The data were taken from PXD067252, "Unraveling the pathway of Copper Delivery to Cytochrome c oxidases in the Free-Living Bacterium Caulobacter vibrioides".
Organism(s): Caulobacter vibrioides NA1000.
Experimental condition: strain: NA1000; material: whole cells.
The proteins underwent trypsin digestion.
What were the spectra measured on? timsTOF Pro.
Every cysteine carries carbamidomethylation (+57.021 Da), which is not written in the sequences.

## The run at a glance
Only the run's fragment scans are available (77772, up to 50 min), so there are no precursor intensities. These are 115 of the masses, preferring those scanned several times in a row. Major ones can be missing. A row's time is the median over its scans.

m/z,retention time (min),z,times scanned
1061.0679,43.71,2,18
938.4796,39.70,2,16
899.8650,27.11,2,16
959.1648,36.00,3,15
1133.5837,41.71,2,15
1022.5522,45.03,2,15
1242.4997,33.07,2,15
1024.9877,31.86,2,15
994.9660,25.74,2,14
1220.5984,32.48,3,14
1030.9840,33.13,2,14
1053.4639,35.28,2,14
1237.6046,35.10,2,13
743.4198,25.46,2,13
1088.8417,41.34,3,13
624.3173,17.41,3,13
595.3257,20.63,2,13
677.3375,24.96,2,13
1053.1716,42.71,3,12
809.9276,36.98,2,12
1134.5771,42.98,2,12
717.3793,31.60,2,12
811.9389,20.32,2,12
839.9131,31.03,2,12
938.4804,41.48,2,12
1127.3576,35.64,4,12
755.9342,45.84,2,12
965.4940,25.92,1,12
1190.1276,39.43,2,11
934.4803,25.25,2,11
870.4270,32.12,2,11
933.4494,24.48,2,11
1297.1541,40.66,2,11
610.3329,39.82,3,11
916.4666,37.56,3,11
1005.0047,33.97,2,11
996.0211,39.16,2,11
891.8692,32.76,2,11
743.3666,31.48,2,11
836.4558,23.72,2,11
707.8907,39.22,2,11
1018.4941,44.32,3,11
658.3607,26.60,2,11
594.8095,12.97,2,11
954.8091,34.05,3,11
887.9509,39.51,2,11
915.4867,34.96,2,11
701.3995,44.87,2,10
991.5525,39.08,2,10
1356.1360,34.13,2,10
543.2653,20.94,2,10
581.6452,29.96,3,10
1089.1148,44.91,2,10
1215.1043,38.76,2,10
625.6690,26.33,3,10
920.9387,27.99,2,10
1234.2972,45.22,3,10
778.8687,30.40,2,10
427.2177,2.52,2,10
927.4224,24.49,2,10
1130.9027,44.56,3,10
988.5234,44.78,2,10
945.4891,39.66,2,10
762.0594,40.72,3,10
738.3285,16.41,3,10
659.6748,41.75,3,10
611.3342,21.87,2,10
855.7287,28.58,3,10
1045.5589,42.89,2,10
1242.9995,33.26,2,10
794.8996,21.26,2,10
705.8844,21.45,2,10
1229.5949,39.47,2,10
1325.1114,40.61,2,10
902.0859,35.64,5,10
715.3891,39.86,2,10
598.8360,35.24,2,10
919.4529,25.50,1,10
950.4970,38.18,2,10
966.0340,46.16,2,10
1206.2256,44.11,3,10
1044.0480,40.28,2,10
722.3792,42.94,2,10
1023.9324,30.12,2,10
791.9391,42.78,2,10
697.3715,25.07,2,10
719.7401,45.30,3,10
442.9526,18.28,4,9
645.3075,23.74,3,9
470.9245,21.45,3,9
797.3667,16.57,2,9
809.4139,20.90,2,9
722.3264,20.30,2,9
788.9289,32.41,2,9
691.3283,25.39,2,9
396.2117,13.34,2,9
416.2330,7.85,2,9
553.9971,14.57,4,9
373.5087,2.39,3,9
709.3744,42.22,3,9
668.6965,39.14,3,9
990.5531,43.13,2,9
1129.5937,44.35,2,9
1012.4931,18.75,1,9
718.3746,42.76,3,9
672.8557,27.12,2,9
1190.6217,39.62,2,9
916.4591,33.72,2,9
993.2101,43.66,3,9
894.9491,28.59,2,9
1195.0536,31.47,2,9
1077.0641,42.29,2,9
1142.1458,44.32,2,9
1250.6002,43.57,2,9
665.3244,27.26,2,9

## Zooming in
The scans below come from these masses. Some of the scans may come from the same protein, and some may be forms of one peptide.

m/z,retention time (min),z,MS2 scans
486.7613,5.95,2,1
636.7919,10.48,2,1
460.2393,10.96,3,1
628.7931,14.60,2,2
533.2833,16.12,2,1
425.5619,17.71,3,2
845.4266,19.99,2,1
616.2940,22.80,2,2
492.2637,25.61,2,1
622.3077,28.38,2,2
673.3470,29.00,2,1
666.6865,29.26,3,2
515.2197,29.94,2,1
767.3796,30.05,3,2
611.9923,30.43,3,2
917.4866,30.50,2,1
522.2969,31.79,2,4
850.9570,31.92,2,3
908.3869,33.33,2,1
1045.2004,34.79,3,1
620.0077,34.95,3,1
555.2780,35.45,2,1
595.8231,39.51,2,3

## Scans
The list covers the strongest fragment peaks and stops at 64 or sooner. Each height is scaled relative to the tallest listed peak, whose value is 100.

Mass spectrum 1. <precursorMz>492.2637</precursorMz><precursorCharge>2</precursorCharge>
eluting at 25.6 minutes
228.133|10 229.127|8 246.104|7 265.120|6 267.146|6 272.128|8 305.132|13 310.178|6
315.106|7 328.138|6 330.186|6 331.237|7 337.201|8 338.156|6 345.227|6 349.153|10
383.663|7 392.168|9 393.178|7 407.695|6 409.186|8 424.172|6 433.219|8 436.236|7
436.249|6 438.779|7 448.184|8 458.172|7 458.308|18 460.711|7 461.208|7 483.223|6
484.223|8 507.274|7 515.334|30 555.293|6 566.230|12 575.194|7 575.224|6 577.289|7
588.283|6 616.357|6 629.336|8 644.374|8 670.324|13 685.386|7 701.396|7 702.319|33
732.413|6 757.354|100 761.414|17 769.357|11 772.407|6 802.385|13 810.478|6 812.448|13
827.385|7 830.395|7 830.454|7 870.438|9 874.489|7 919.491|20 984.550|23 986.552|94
Peak assignments:
310.178: y2
670.324: y6
757.354: y7
870.438: y8
Candidate: LISGTMAYK
Reliability: 99%
From: Protease II PtrB (ptrB, A0A0H3C724)
Likely interfering peptide: FERPGDAGEGLVAR [z=3] - y3 345.227, b3 433.219, y4 458.308, y5 515.334, y6 644.374, y7 701.396, b6 702.319

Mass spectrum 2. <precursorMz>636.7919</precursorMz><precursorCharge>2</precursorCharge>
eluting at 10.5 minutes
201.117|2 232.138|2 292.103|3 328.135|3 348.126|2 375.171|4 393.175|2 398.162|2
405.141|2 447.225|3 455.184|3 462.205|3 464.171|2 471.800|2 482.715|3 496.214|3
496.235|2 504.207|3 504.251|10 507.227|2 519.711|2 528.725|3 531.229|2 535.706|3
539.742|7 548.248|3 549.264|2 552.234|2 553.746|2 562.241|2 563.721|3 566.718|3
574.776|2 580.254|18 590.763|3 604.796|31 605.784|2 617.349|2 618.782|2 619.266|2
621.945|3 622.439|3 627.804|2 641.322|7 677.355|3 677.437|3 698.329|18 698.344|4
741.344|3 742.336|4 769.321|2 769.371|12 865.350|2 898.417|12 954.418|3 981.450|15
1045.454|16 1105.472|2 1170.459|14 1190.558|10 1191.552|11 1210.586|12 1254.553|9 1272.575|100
Peak assignments:
232.138: y2
447.225: y5
504.251: y6
641.322: y7
698.329: y8
769.371: y9
898.417: y10
1045.454: y11
580.254: y12^2
375.171: b3
504.207: b4
769.321: b7
954.418: b10
981.450: y11-CH4SO
548.248: y12-CH4SO^2
865.350: b9-H2O
604.796: precursor-CH4SO^2
1272.575: precursor
Candidate: INM[Oxidation]EAGHGGASGR
Reliability: 99%
From: Protease II PtrB (ptrB, A0A0H3C724)

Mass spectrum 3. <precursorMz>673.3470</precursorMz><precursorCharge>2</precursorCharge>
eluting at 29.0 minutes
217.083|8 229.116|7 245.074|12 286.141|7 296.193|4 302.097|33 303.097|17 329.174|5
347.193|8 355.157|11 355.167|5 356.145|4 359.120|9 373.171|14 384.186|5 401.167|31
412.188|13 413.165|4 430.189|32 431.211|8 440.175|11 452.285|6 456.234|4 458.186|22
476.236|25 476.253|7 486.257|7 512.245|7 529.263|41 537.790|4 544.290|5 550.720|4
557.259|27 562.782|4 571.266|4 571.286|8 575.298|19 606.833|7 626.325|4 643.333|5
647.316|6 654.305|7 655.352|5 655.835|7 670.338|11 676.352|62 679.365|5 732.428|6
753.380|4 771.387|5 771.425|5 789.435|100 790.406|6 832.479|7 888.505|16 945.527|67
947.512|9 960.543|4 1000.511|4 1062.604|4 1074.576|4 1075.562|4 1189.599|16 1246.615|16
Peak assignments: nothing assigned
Candidate: none found

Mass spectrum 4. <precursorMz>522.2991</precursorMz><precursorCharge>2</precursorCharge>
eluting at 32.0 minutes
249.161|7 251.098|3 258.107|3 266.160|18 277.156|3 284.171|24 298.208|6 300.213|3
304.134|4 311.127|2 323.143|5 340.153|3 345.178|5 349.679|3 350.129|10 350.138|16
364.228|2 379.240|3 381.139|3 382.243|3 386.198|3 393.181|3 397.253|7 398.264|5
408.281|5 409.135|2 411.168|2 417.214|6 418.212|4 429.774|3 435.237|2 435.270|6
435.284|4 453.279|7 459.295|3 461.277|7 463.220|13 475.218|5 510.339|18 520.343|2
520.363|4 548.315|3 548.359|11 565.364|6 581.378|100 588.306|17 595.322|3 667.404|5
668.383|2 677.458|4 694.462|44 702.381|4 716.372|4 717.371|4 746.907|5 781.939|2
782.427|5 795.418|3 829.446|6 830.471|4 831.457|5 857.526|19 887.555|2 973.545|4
Peak assignments:
284.171: y2
397.253: y3
510.339: y4
581.378: y5
694.462: y6
857.526: y7
350.138: b3
463.220: b4
266.160: y2-H2O
249.161: YI-CO internal
277.156: YI internal
435.270: ALIH internal
461.277: YIAL internal
Candidate: ADYIALIHK
Reliability: 99%
From: HicB-family RNA-binding protein (CCNA_03289, A0A0H3CB85)

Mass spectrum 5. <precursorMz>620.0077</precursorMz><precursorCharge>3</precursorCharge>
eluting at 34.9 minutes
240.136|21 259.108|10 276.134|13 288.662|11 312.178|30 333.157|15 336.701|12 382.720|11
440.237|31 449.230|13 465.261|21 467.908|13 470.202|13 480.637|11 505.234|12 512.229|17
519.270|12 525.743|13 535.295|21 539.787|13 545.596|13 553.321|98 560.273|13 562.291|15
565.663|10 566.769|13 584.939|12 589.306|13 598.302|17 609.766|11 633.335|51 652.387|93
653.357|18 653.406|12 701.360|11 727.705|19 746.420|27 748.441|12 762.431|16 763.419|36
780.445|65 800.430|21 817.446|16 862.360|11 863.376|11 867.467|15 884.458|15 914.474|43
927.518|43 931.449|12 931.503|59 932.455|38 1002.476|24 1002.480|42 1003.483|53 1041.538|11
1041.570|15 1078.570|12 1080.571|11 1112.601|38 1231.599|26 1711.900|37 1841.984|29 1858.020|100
Peak assignments:
312.178: y2
440.237: y3
553.321: y4
652.387: y5
780.445: y6
927.518: y7
1041.570: y8
1112.601: y9
562.291: b5
633.335: b6
746.420: b7
817.446: b8
931.503: b9
1078.570: b10
539.787: b10^2
653.357: b12^2
763.419: y6-NH3
1711.900: y15-H2O
240.136: b2-NH3
800.430: b8-NH3
914.474: b9-NH3
1858.020: precursor
276.134: QF internal
333.157: QFG internal
Candidate: KQFGTAIANFQVLQHR
Reliability: 99%
From: Acyl-CoA dehydrogenase, short-chain specific (CCNA_01369, A0A0H3C7X5)

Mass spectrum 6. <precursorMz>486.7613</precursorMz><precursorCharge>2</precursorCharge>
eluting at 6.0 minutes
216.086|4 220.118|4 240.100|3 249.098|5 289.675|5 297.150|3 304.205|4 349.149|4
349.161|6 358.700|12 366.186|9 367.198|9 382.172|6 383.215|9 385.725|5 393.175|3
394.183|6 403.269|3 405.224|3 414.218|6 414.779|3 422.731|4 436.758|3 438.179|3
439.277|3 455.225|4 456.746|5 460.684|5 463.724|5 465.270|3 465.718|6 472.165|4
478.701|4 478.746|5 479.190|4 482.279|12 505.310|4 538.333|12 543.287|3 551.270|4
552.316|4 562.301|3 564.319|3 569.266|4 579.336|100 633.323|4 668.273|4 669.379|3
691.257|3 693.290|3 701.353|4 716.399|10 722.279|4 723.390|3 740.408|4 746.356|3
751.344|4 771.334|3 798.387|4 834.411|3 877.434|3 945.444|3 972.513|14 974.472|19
Peak assignments:
383.215: y3
482.279: y4
579.336: y5
716.399: y6
358.700: y6^2
422.731: y7^2
394.183: b4
366.186: y3-NH3
562.301: y5-NH3
414.218: y7-NH3^2
240.100: b3-NH3
972.513: precursor
405.224: PVHA internal
Candidate: GAQHPVHAR
Reliability: 99%
From: Protease II PtrB (ptrB, A0A0H3C724)

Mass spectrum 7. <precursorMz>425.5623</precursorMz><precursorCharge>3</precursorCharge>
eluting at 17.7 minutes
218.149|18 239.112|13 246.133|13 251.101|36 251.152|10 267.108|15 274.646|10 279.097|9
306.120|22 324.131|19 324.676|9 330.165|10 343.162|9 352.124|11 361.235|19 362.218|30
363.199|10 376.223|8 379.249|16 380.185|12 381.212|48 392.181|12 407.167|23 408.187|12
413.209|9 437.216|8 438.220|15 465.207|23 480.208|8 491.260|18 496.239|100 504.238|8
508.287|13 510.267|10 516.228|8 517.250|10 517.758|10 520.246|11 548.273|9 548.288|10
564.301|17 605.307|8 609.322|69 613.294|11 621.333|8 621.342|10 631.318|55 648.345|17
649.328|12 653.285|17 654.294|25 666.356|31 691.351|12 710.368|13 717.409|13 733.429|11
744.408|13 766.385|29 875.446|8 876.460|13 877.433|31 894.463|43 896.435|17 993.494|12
Peak assignments:
218.149: y2
381.212: y3
496.239: y4
609.322: y5
710.368: y6
896.435: y8
517.250: y9^2
379.249: b3
508.287: b4
666.356: b6
894.463: b8
363.199: y3-H2O
361.235: b3-H2O
362.218: b3-NH3
491.260: b4-NH3
246.133: b4-NH3^2
274.646: b5-NH3^2
648.345: b6-H2O
649.328: b6-NH3
324.676: b6-H2O^2
876.460: b8-H2O
877.433: b8-NH3
239.112: HE-CO internal
251.101: DY-CO internal
251.152: LH internal
267.108: HE internal
279.097: DY internal
306.120: HEG-H2O internal
324.131: HEG internal
330.165: TLD internal
392.181: LDY internal
437.216: LHEG internal
Candidate: KLHEGTLDYAK
Reliability: 99%
From: Acyl-CoA dehydrogenase, short-chain specific (CCNA_01369, A0A0H3C7X5)

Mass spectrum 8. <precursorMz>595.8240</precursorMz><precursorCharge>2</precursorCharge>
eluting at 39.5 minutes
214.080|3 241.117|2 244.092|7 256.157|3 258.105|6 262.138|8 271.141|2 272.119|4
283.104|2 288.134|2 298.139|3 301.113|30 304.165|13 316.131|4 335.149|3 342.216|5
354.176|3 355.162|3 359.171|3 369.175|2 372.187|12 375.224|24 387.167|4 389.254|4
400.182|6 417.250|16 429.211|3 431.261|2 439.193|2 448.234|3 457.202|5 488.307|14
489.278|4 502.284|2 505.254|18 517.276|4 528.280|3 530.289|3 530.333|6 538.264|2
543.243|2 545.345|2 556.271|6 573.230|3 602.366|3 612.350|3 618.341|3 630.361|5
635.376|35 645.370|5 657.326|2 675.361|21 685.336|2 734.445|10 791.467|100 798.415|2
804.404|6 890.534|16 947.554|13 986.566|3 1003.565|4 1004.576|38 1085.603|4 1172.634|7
Peak assignments:
262.138: y2
375.224: y3
488.307: y4
635.376: y5
734.445: y6
791.467: y7
890.534: y8
947.554: y9
1004.576: y10
244.092: b3
301.113: b4
400.182: b5
457.202: b6
556.271: b7
986.566: y10-H2O
283.104: b4-H2O
439.193: b6-H2O
538.264: b7-H2O
685.336: b8-H2O
798.415: b9-H2O
372.187: a5
429.211: a6
528.280: a7
271.141: GGVG internal
304.165: GVF internal
417.250: GVFI internal
Candidate: DAGGVGVFIIDK
Reliability: 99%
From: Acyl-CoA dehydrogenase, short-chain specific (CCNA_01369, A0A0H3C7X5)

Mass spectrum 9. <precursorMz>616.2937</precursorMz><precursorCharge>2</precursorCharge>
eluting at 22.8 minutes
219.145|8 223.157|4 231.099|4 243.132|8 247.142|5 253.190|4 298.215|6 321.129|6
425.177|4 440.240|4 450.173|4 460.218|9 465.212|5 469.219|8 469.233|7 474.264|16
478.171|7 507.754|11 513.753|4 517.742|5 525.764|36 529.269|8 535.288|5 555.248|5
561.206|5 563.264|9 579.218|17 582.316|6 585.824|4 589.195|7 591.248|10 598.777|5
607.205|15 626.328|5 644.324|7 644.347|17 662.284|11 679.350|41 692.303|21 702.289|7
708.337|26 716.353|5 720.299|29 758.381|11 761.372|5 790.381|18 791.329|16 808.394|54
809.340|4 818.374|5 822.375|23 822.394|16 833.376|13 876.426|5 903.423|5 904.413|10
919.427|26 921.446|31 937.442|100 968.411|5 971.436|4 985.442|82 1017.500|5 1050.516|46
Peak assignments:
474.264: y4
708.337: y6
822.375: y7
985.442: y8
247.142: b2
758.381: y7-CH4SO
968.411: y8-NH3
219.145: a2
Candidate: FVYNSM[Oxidation]TTPR
Reliability: 90%
From: Protease II PtrB (ptrB, A0A0H3C724)

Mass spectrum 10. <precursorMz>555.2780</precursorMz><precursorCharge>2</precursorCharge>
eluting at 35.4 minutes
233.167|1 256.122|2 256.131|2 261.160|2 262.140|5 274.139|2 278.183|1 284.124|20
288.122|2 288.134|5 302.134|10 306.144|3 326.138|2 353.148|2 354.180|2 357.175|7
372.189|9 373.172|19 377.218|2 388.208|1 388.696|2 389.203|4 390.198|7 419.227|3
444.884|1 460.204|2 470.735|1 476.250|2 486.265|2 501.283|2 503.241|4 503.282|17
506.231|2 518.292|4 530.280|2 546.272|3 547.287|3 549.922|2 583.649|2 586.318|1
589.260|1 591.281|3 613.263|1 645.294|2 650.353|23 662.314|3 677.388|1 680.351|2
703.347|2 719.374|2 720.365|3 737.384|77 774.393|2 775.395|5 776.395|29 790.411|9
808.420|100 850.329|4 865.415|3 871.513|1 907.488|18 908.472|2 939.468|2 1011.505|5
Peak assignments:
262.140: y2
390.198: y3
503.282: y4
650.353: y5
737.384: y6
808.420: y7
907.488: y8
302.134: b3
373.172: b4
460.204: b5
372.189: y3-H2O
719.374: y6-H2O
790.411: y7-H2O
284.124: b3-H2O
589.260: b6-H2O
274.139: a3
546.272: precursor-H2O^2
233.167: FL-CO internal
261.160: FL internal
288.134: ASF-H2O internal
306.144: ASF internal
357.175: LQD internal
419.227: ASFL internal
476.250: SFLQ internal
Candidate: DSVASFLQDK
Reliability: 99%
From: Acyl-CoA dehydrogenase, short-chain specific (CCNA_01369, A0A0H3C7X5)

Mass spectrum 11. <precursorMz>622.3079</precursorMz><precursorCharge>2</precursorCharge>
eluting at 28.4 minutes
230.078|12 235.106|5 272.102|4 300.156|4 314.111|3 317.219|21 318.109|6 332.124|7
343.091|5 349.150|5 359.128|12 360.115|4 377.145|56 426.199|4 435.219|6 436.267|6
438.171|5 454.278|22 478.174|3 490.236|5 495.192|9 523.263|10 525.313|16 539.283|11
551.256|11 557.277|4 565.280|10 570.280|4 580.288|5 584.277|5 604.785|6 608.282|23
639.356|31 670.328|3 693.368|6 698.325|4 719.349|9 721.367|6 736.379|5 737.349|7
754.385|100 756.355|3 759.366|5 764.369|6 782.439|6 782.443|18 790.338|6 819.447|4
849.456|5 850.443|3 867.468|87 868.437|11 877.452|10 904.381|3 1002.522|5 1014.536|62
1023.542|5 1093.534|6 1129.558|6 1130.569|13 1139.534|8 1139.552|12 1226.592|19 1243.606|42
Peak assignments:
317.219: y3
454.278: y4
525.313: y5
639.356: y6
754.385: y7
867.468: y8
1014.536: y9
1129.558: y10
565.280: y10^2
230.078: b2
377.145: b3
490.236: b4
790.338: b7
436.267: y4-H2O
736.379: y7-H2O
737.349: y7-NH3
849.456: y8-H2O
850.443: y8-NH3
360.115: b3-NH3
349.150: a3
1243.606: precursor
438.171: DNAH internal
Candidate: NDFLDNAHGLK
Reliability: 99%
From: Metallophosphatase family protein (CCNA_00167, A0A0H3C3X6)

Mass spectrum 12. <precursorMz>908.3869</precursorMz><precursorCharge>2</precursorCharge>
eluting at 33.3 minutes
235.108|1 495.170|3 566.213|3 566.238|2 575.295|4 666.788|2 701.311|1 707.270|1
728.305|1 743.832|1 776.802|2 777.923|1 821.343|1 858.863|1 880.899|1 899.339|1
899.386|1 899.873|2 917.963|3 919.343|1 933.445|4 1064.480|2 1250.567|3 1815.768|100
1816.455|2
Peak assignments:
575.295: y4
933.445: y7
1064.480: y8
1250.567: y9
495.170: b4
566.213: b5
899.386: precursor-H2O^2
899.873: precursor-NH3^2
1815.768: precursor
Candidate: TDDYAWMKDDNWQK
Reliability: 90%
From: Protease II PtrB (ptrB, A0A0H3C724)

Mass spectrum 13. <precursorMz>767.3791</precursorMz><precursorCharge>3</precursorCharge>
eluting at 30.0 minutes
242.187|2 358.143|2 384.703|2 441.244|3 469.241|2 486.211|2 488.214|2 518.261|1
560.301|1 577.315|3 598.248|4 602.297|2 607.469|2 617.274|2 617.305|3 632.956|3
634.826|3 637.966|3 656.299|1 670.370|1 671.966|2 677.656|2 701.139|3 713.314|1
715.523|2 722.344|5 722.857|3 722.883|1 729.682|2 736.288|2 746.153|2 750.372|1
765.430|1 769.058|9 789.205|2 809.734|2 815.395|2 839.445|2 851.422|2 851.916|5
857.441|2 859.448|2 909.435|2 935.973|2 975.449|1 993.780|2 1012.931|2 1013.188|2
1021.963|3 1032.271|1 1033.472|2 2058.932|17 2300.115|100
Peak assignments:
602.297: y4
975.449: y7
722.344: y12^2
815.395: y14^2
2058.932: y18
729.682: y19^3
242.187: b2
857.441: b8
577.315: b11^2
634.826: b12^2
713.314: y5-H2O
469.241: b9-NH3^2
2300.115: precursor
Candidate: IKQDDASVPAKDGPFEYYTR
Reliability: 90%
From: Protease II PtrB (ptrB, A0A0H3C724)

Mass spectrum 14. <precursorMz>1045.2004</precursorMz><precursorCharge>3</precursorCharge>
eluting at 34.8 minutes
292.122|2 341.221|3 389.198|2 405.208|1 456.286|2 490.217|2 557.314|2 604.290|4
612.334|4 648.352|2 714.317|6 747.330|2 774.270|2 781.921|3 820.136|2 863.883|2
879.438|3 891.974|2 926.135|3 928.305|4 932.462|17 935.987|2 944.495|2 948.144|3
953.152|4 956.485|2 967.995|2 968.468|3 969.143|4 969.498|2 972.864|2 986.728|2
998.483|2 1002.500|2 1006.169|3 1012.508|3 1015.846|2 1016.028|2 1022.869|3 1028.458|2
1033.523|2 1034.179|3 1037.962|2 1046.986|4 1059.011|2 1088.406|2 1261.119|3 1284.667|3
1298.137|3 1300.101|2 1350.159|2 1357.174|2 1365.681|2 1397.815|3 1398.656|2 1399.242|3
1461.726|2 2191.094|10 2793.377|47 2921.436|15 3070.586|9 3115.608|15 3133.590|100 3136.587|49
Peak assignments:
405.208: y3
612.334: y11^2
781.921: y14^2
2191.094: y20
1298.137: y24^2
2793.377: y26
2921.436: y27
341.221: b3
1059.011: y19-NH3^2
3133.590: precursor
Candidate: VIQPTSGM[Oxidation]IGSLSM[Oxidation]HPELANAHNVIVTER
Reliability: 90%
From: Desmoglein-1 (DSG1, Q02413, Homo sapiens), a common contaminant

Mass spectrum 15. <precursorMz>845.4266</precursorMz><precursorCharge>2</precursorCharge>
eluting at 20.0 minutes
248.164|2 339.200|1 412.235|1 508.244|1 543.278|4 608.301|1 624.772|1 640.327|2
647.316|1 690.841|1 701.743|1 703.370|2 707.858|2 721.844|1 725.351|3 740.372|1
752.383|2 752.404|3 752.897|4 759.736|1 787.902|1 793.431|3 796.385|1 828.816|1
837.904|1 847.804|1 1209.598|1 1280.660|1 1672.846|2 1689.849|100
Peak assignments:
248.164: y2
725.351: y6
796.385: y7
752.383: y13^2
543.278: b5
793.431: b7
640.327: b12^2
721.844: b13^2
1689.849: precursor
Candidate: ADVKEHLTAENAYTK
Reliability: 90%
From: Protease II PtrB (ptrB, A0A0H3C724)

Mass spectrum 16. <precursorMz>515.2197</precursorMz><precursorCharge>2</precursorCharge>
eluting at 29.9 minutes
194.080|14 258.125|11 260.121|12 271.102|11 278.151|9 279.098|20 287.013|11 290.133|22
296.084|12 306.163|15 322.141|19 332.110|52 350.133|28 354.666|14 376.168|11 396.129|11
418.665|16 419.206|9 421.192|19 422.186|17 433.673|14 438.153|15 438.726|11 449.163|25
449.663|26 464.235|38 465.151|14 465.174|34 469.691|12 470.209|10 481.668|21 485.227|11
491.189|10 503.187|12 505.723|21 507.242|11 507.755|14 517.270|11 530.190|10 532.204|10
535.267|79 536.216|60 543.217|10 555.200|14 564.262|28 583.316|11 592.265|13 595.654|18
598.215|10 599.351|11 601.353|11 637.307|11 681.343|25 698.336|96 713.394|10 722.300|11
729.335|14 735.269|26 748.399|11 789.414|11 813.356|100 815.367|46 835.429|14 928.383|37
Peak assignments:
278.151: y2
464.235: y3
535.267: y4
698.336: y5
813.356: y6
928.383: y7
332.110: b3
350.133: DYA internal
Candidate: TDDYAWMK
Reliability: 99%
From: Protease II PtrB (ptrB, A0A0H3C724)

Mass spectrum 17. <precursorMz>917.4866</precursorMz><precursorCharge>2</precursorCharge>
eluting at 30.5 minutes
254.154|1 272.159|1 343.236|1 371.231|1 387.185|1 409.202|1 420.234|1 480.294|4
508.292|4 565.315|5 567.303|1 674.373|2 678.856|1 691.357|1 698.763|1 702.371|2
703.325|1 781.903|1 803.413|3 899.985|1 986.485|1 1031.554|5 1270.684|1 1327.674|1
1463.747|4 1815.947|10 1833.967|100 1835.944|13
Peak assignments:
1031.554: y9
1463.747: y13
781.903: y14^2
272.159: b3
371.231: b4
508.292: b5
565.315: b6
702.371: b7
803.413: b8
678.856: b13^2
254.154: b3-H2O
343.236: a4
480.294: a5
674.373: a7
1833.967: precursor
Candidate: ATVVHGHTPVEEVFVGR
Reliability: 90%
From: Metallophosphatase family protein (CCNA_00167, A0A0H3C3X6)

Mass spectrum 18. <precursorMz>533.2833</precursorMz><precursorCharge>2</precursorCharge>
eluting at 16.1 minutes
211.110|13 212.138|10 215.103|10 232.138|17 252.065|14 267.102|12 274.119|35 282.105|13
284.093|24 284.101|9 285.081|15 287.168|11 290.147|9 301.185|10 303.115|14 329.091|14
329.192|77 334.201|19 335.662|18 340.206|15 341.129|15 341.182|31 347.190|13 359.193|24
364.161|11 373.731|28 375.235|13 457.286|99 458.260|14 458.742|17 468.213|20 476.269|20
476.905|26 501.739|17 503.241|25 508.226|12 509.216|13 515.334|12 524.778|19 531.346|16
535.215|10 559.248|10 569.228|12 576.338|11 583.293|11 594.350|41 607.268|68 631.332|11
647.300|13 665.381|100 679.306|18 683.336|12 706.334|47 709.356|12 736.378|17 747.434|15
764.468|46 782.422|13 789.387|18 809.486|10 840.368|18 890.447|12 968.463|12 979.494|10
Peak assignments:
232.138: y2
329.192: y3
457.286: y4
594.350: y5
665.381: y6
764.468: y7
747.434: y7-NH3
284.101: b2-H2O
274.119: a2
524.778: precursor-NH3^2
Candidate: DWVAHKPGR
Reliability: 99%
From: Protease II PtrB (ptrB, A0A0H3C724)
Likely interfering peptide: TGTVVTTDDR [z=2] - y2 290.147, b4 359.193, b5 458.260, y5 607.268, y6 706.334

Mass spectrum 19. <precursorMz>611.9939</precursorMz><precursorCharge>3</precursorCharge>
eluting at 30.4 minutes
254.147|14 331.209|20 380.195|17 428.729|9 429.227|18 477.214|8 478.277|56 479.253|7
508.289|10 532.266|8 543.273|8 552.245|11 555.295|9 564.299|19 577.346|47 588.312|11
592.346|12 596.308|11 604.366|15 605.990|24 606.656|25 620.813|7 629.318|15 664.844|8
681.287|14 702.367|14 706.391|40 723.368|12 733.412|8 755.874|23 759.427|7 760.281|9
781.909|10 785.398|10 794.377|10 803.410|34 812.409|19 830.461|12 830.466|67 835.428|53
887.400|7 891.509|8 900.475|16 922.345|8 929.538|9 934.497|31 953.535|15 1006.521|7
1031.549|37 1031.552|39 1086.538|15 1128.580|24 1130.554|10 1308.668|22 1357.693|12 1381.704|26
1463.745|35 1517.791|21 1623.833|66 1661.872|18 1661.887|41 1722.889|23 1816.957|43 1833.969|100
The same neutral mass as scan 17, in a different charge state and at about the same time. Recurring here: that scan's b5, b7, b8, y9, y13 and y14^2.
Peak assignments:
331.209: y3
478.277: y4
577.346: y5
706.391: y6
835.428: y7
934.497: y8
1031.552: y9
1463.745: y13
781.909: y14^2
1661.872: y15
588.312: y16^3
508.289: b5
702.367: b7
803.410: b8
900.475: b9
1128.580: b11
629.318: b12^2
1308.668: y12-H2O
723.368: y13-H2O^2
254.147: b3-H2O
785.398: b8-H2O
605.990: precursor-H2O^3
1833.969: precursor
Candidate: ATVVHGHTPVEEVFVGR
Reliability: 99%
From: Metallophosphatase family protein (CCNA_00167, A0A0H3C3X6)
Likely interfering peptide: IVIEHLDADPEKVTEK [z=3] - b5 592.346, y5 604.366, y6 733.412, y7 830.461, b9 1006.521, y12 1381.704, y14 1623.833, y15 1722.889

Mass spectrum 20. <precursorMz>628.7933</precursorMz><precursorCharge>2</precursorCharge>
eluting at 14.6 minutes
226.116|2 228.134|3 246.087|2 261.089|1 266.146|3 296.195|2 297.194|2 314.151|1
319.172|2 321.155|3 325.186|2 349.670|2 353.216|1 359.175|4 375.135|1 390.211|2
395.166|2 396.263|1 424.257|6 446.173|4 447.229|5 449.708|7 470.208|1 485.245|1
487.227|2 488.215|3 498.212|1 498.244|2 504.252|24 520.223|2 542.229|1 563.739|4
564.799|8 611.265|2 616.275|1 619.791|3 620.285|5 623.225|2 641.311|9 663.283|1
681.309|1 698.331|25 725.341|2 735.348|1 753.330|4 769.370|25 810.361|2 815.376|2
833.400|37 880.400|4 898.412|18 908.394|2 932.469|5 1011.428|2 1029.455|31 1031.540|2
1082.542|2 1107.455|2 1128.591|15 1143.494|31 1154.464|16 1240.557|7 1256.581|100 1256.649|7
Against scan 2, this peptide measures about 16.00 Da lighter. The peaks in common include that scan's y5, y6, y7, y8, y9 and y10. Moved by the same mass: scan 2's b3 to 359.175, b4 to 488.215, b7 to 753.330, y11 to 1029.455.
Peak assignments:
319.172: y3
390.211: y4
447.229: y5
504.252: y6
641.311: y7
321.155: y7^2
698.331: y8
349.670: y8^2
769.370: y9
898.412: y10
449.708: y10^2
1029.455: y11
1143.494: y12
228.134: b2
359.175: b3
488.215: b4
616.275: b6
753.330: b7
810.361: b8
487.227: y6-NH3
681.309: y8-NH3
880.400: y10-H2O
1011.428: y11-H2O
563.739: y12-NH3^2
470.208: b4-H2O
542.229: b5-NH3
725.341: a7
619.791: precursor-H2O^2
620.285: precursor-NH3^2
1256.581: precursor
261.089: ME internal
375.135: NME internal
395.166: EAGH internal
446.173: NMEA internal
Candidate: INMEAGHGGASGR
Reliability: 99%
From: Protease II PtrB (ptrB, A0A0H3C724)

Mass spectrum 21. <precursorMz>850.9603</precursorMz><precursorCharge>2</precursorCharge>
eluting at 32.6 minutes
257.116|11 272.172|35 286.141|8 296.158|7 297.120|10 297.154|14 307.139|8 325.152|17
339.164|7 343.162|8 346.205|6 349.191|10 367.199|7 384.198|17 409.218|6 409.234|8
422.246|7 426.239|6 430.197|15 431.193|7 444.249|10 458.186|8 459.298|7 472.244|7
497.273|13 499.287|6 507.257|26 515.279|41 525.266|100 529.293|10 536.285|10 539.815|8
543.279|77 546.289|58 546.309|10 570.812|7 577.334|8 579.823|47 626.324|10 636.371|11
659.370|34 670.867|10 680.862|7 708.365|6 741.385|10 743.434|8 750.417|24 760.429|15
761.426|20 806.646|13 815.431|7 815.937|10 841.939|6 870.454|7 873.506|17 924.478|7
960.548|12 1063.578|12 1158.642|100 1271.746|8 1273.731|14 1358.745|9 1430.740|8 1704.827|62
Peak assignments:
272.172: y2
409.234: y3
546.289: y4
659.370: y5
760.429: y6
873.506: y7
960.548: y8
1158.642: y10
579.823: y10^2
1271.746: y11
636.371: y11^2
1358.745: y12
815.431: y15^2
343.162: b4
430.197: b5
543.279: b6
741.385: b8
570.812: y10-H2O^2
670.867: y12-H2O^2
325.152: b4-H2O
525.266: b6-H2O
841.939: precursor-H2O^2
286.141: PTS internal
472.244: PSSSL internal
815.937: y15^2 isotope
Candidate: APSSSLPTSLTIHHPR
Reliability: 99%
From: Desmoglein-1 (DSG1, Q02413, Homo sapiens), a common contaminant

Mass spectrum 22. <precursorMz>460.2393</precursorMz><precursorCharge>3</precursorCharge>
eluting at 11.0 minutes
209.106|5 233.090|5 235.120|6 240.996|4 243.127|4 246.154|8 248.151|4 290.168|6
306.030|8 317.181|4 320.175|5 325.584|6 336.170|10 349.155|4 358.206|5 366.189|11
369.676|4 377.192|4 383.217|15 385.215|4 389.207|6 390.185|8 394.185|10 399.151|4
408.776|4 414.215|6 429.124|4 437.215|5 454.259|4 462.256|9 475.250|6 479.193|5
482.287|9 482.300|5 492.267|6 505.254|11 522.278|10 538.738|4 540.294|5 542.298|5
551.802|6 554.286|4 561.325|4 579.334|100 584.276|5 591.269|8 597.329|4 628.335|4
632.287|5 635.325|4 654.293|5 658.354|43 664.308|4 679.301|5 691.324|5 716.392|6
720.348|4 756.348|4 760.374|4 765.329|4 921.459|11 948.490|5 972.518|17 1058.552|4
Against scan 6, this peptide measures about 406.19 Da heavier. Recurring here: that scan's y3, y4, y5 and y6.
Peak assignments:
246.154: y2
383.217: y3
482.287: y4
579.334: y5
290.168: y5^2
716.392: y6
972.518: y9
366.189: y3-NH3
414.215: y7-NH3^2
542.298: y10-NH3^2
385.215: KGAQ internal
394.185: GAQH internal
Candidate: YDKGAQHPVHAR
Reliability: 99%
From: Protease II PtrB (ptrB, A0A0H3C724)

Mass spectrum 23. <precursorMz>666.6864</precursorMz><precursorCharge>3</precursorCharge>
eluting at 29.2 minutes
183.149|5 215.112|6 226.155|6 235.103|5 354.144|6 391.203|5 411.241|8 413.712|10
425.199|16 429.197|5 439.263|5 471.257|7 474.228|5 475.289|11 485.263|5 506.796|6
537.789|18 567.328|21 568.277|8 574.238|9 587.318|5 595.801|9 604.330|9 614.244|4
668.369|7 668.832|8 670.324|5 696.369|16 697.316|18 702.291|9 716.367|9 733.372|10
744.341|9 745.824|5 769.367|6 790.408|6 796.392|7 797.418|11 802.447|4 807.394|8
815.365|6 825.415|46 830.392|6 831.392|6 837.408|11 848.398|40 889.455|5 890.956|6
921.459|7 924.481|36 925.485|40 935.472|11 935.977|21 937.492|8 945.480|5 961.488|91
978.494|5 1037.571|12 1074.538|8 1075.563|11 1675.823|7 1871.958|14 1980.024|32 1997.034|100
Peak assignments:
475.289: y4
604.330: y5
733.372: y6
848.398: y7
961.488: y8
537.789: y9^2
587.318: y10^2
716.367: y12^2
837.408: y16^2
935.472: y18^2
226.155: b2
439.263: b5
567.328: b7
696.369: b8
825.415: b9
924.481: b10
1037.571: b11
890.956: b17^2
830.392: y7-H2O
807.394: b9-H2O
797.418: a9
429.197: AEEV internal
925.485: b10 isotope
935.977: y18^2 isotope
Candidate: KPVGGGAEEVLLDEEKEAK
Reliability: 99%
From: Protease II PtrB (ptrB, A0A0H3C724)

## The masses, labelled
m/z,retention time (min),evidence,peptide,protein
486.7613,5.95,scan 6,GAQHPVHAR,ptrB
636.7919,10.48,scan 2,INM[Oxidation]EAGHGGASGR,ptrB
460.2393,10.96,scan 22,YDKGAQHPVHAR,ptrB
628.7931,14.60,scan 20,INMEAGHGGASGR,ptrB
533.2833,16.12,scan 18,DWVAHKPGR,ptrB
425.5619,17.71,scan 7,KLHEGTLDYAK,"Acyl-CoA dehydrogenase, short-chain specific (A0A0H3C7X5)"
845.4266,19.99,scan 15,ADVKEHLTAENAYTK,ptrB
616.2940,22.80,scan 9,FVYNSM[Oxidation]TTPR,ptrB
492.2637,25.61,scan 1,LISGTMAYK,ptrB
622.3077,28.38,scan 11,NDFLDNAHGLK,Metallophosphatase family protein (A0A0H3C3X6)
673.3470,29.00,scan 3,no label,-
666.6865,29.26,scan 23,KPVGGGAEEVLLDEEKEAK,ptrB
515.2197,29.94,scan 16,TDDYAWMK,ptrB
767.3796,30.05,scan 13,IKQDDASVPAKDGPFEYYTR,ptrB
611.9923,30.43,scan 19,ATVVHGHTPVEEVFVGR,Metallophosphatase family protein (A0A0H3C3X6)
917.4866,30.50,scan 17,ATVVHGHTPVEEVFVGR,Metallophosphatase family protein (A0A0H3C3X6)
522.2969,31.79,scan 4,ADYIALIHK,HicB-family RNA-binding protein (A0A0H3CB85)
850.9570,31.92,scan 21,APSSSLPTSLTIHHPR,"DSG1 of Homo sapiens, a contaminant"
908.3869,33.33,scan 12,TDDYAWMKDDNWQK,ptrB
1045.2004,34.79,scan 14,VIQPTSGM[Oxidation]IGSLSM[Oxidation]HPELANAHNVIVTER,"DSG1 of Homo sapiens, a contaminant"
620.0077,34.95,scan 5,KQFGTAIANFQVLQHR,"Acyl-CoA dehydrogenase, short-chain specific (A0A0H3C7X5)"
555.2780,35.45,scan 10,DSVASFLQDK,"Acyl-CoA dehydrogenase, short-chain specific (A0A0H3C7X5)"
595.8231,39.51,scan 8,DAGGVGVFIIDK,"Acyl-CoA dehydrogenase, short-chain specific (A0A0H3C7X5)"

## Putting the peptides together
- Scans 1, 2, 6, 9, 12, 13, 15, 16, 18, 20, 22 and 23: 11 peptides of Protease II PtrB (ptrB, A0A0H3C724). These scans cover residues 58-71, 81-95, 116-166, 354-371, 422-431 and 693-705 of its 730 residues.
- Scans 5, 7, 8 and 10: 4 peptides of Acyl-CoA dehydrogenase, short-chain specific (CCNA_01369, A0A0H3C7X5). These scans cover residues 14-23, 178-189, 252-262 and 265-280 of its 379 residues.
- Scans 11, 17 and 19: 2 peptides of Metallophosphatase family protein (CCNA_00167, A0A0H3C3X6). These scans cover residues 206-233 of its 269 residues.
- Scans 14 and 21: 2 peptides of Desmoglein-1 (DSG1, Q02413, Homo sapiens), a common contaminant. These scans cover residues 900-915 and 926-954 of its 1049 residues.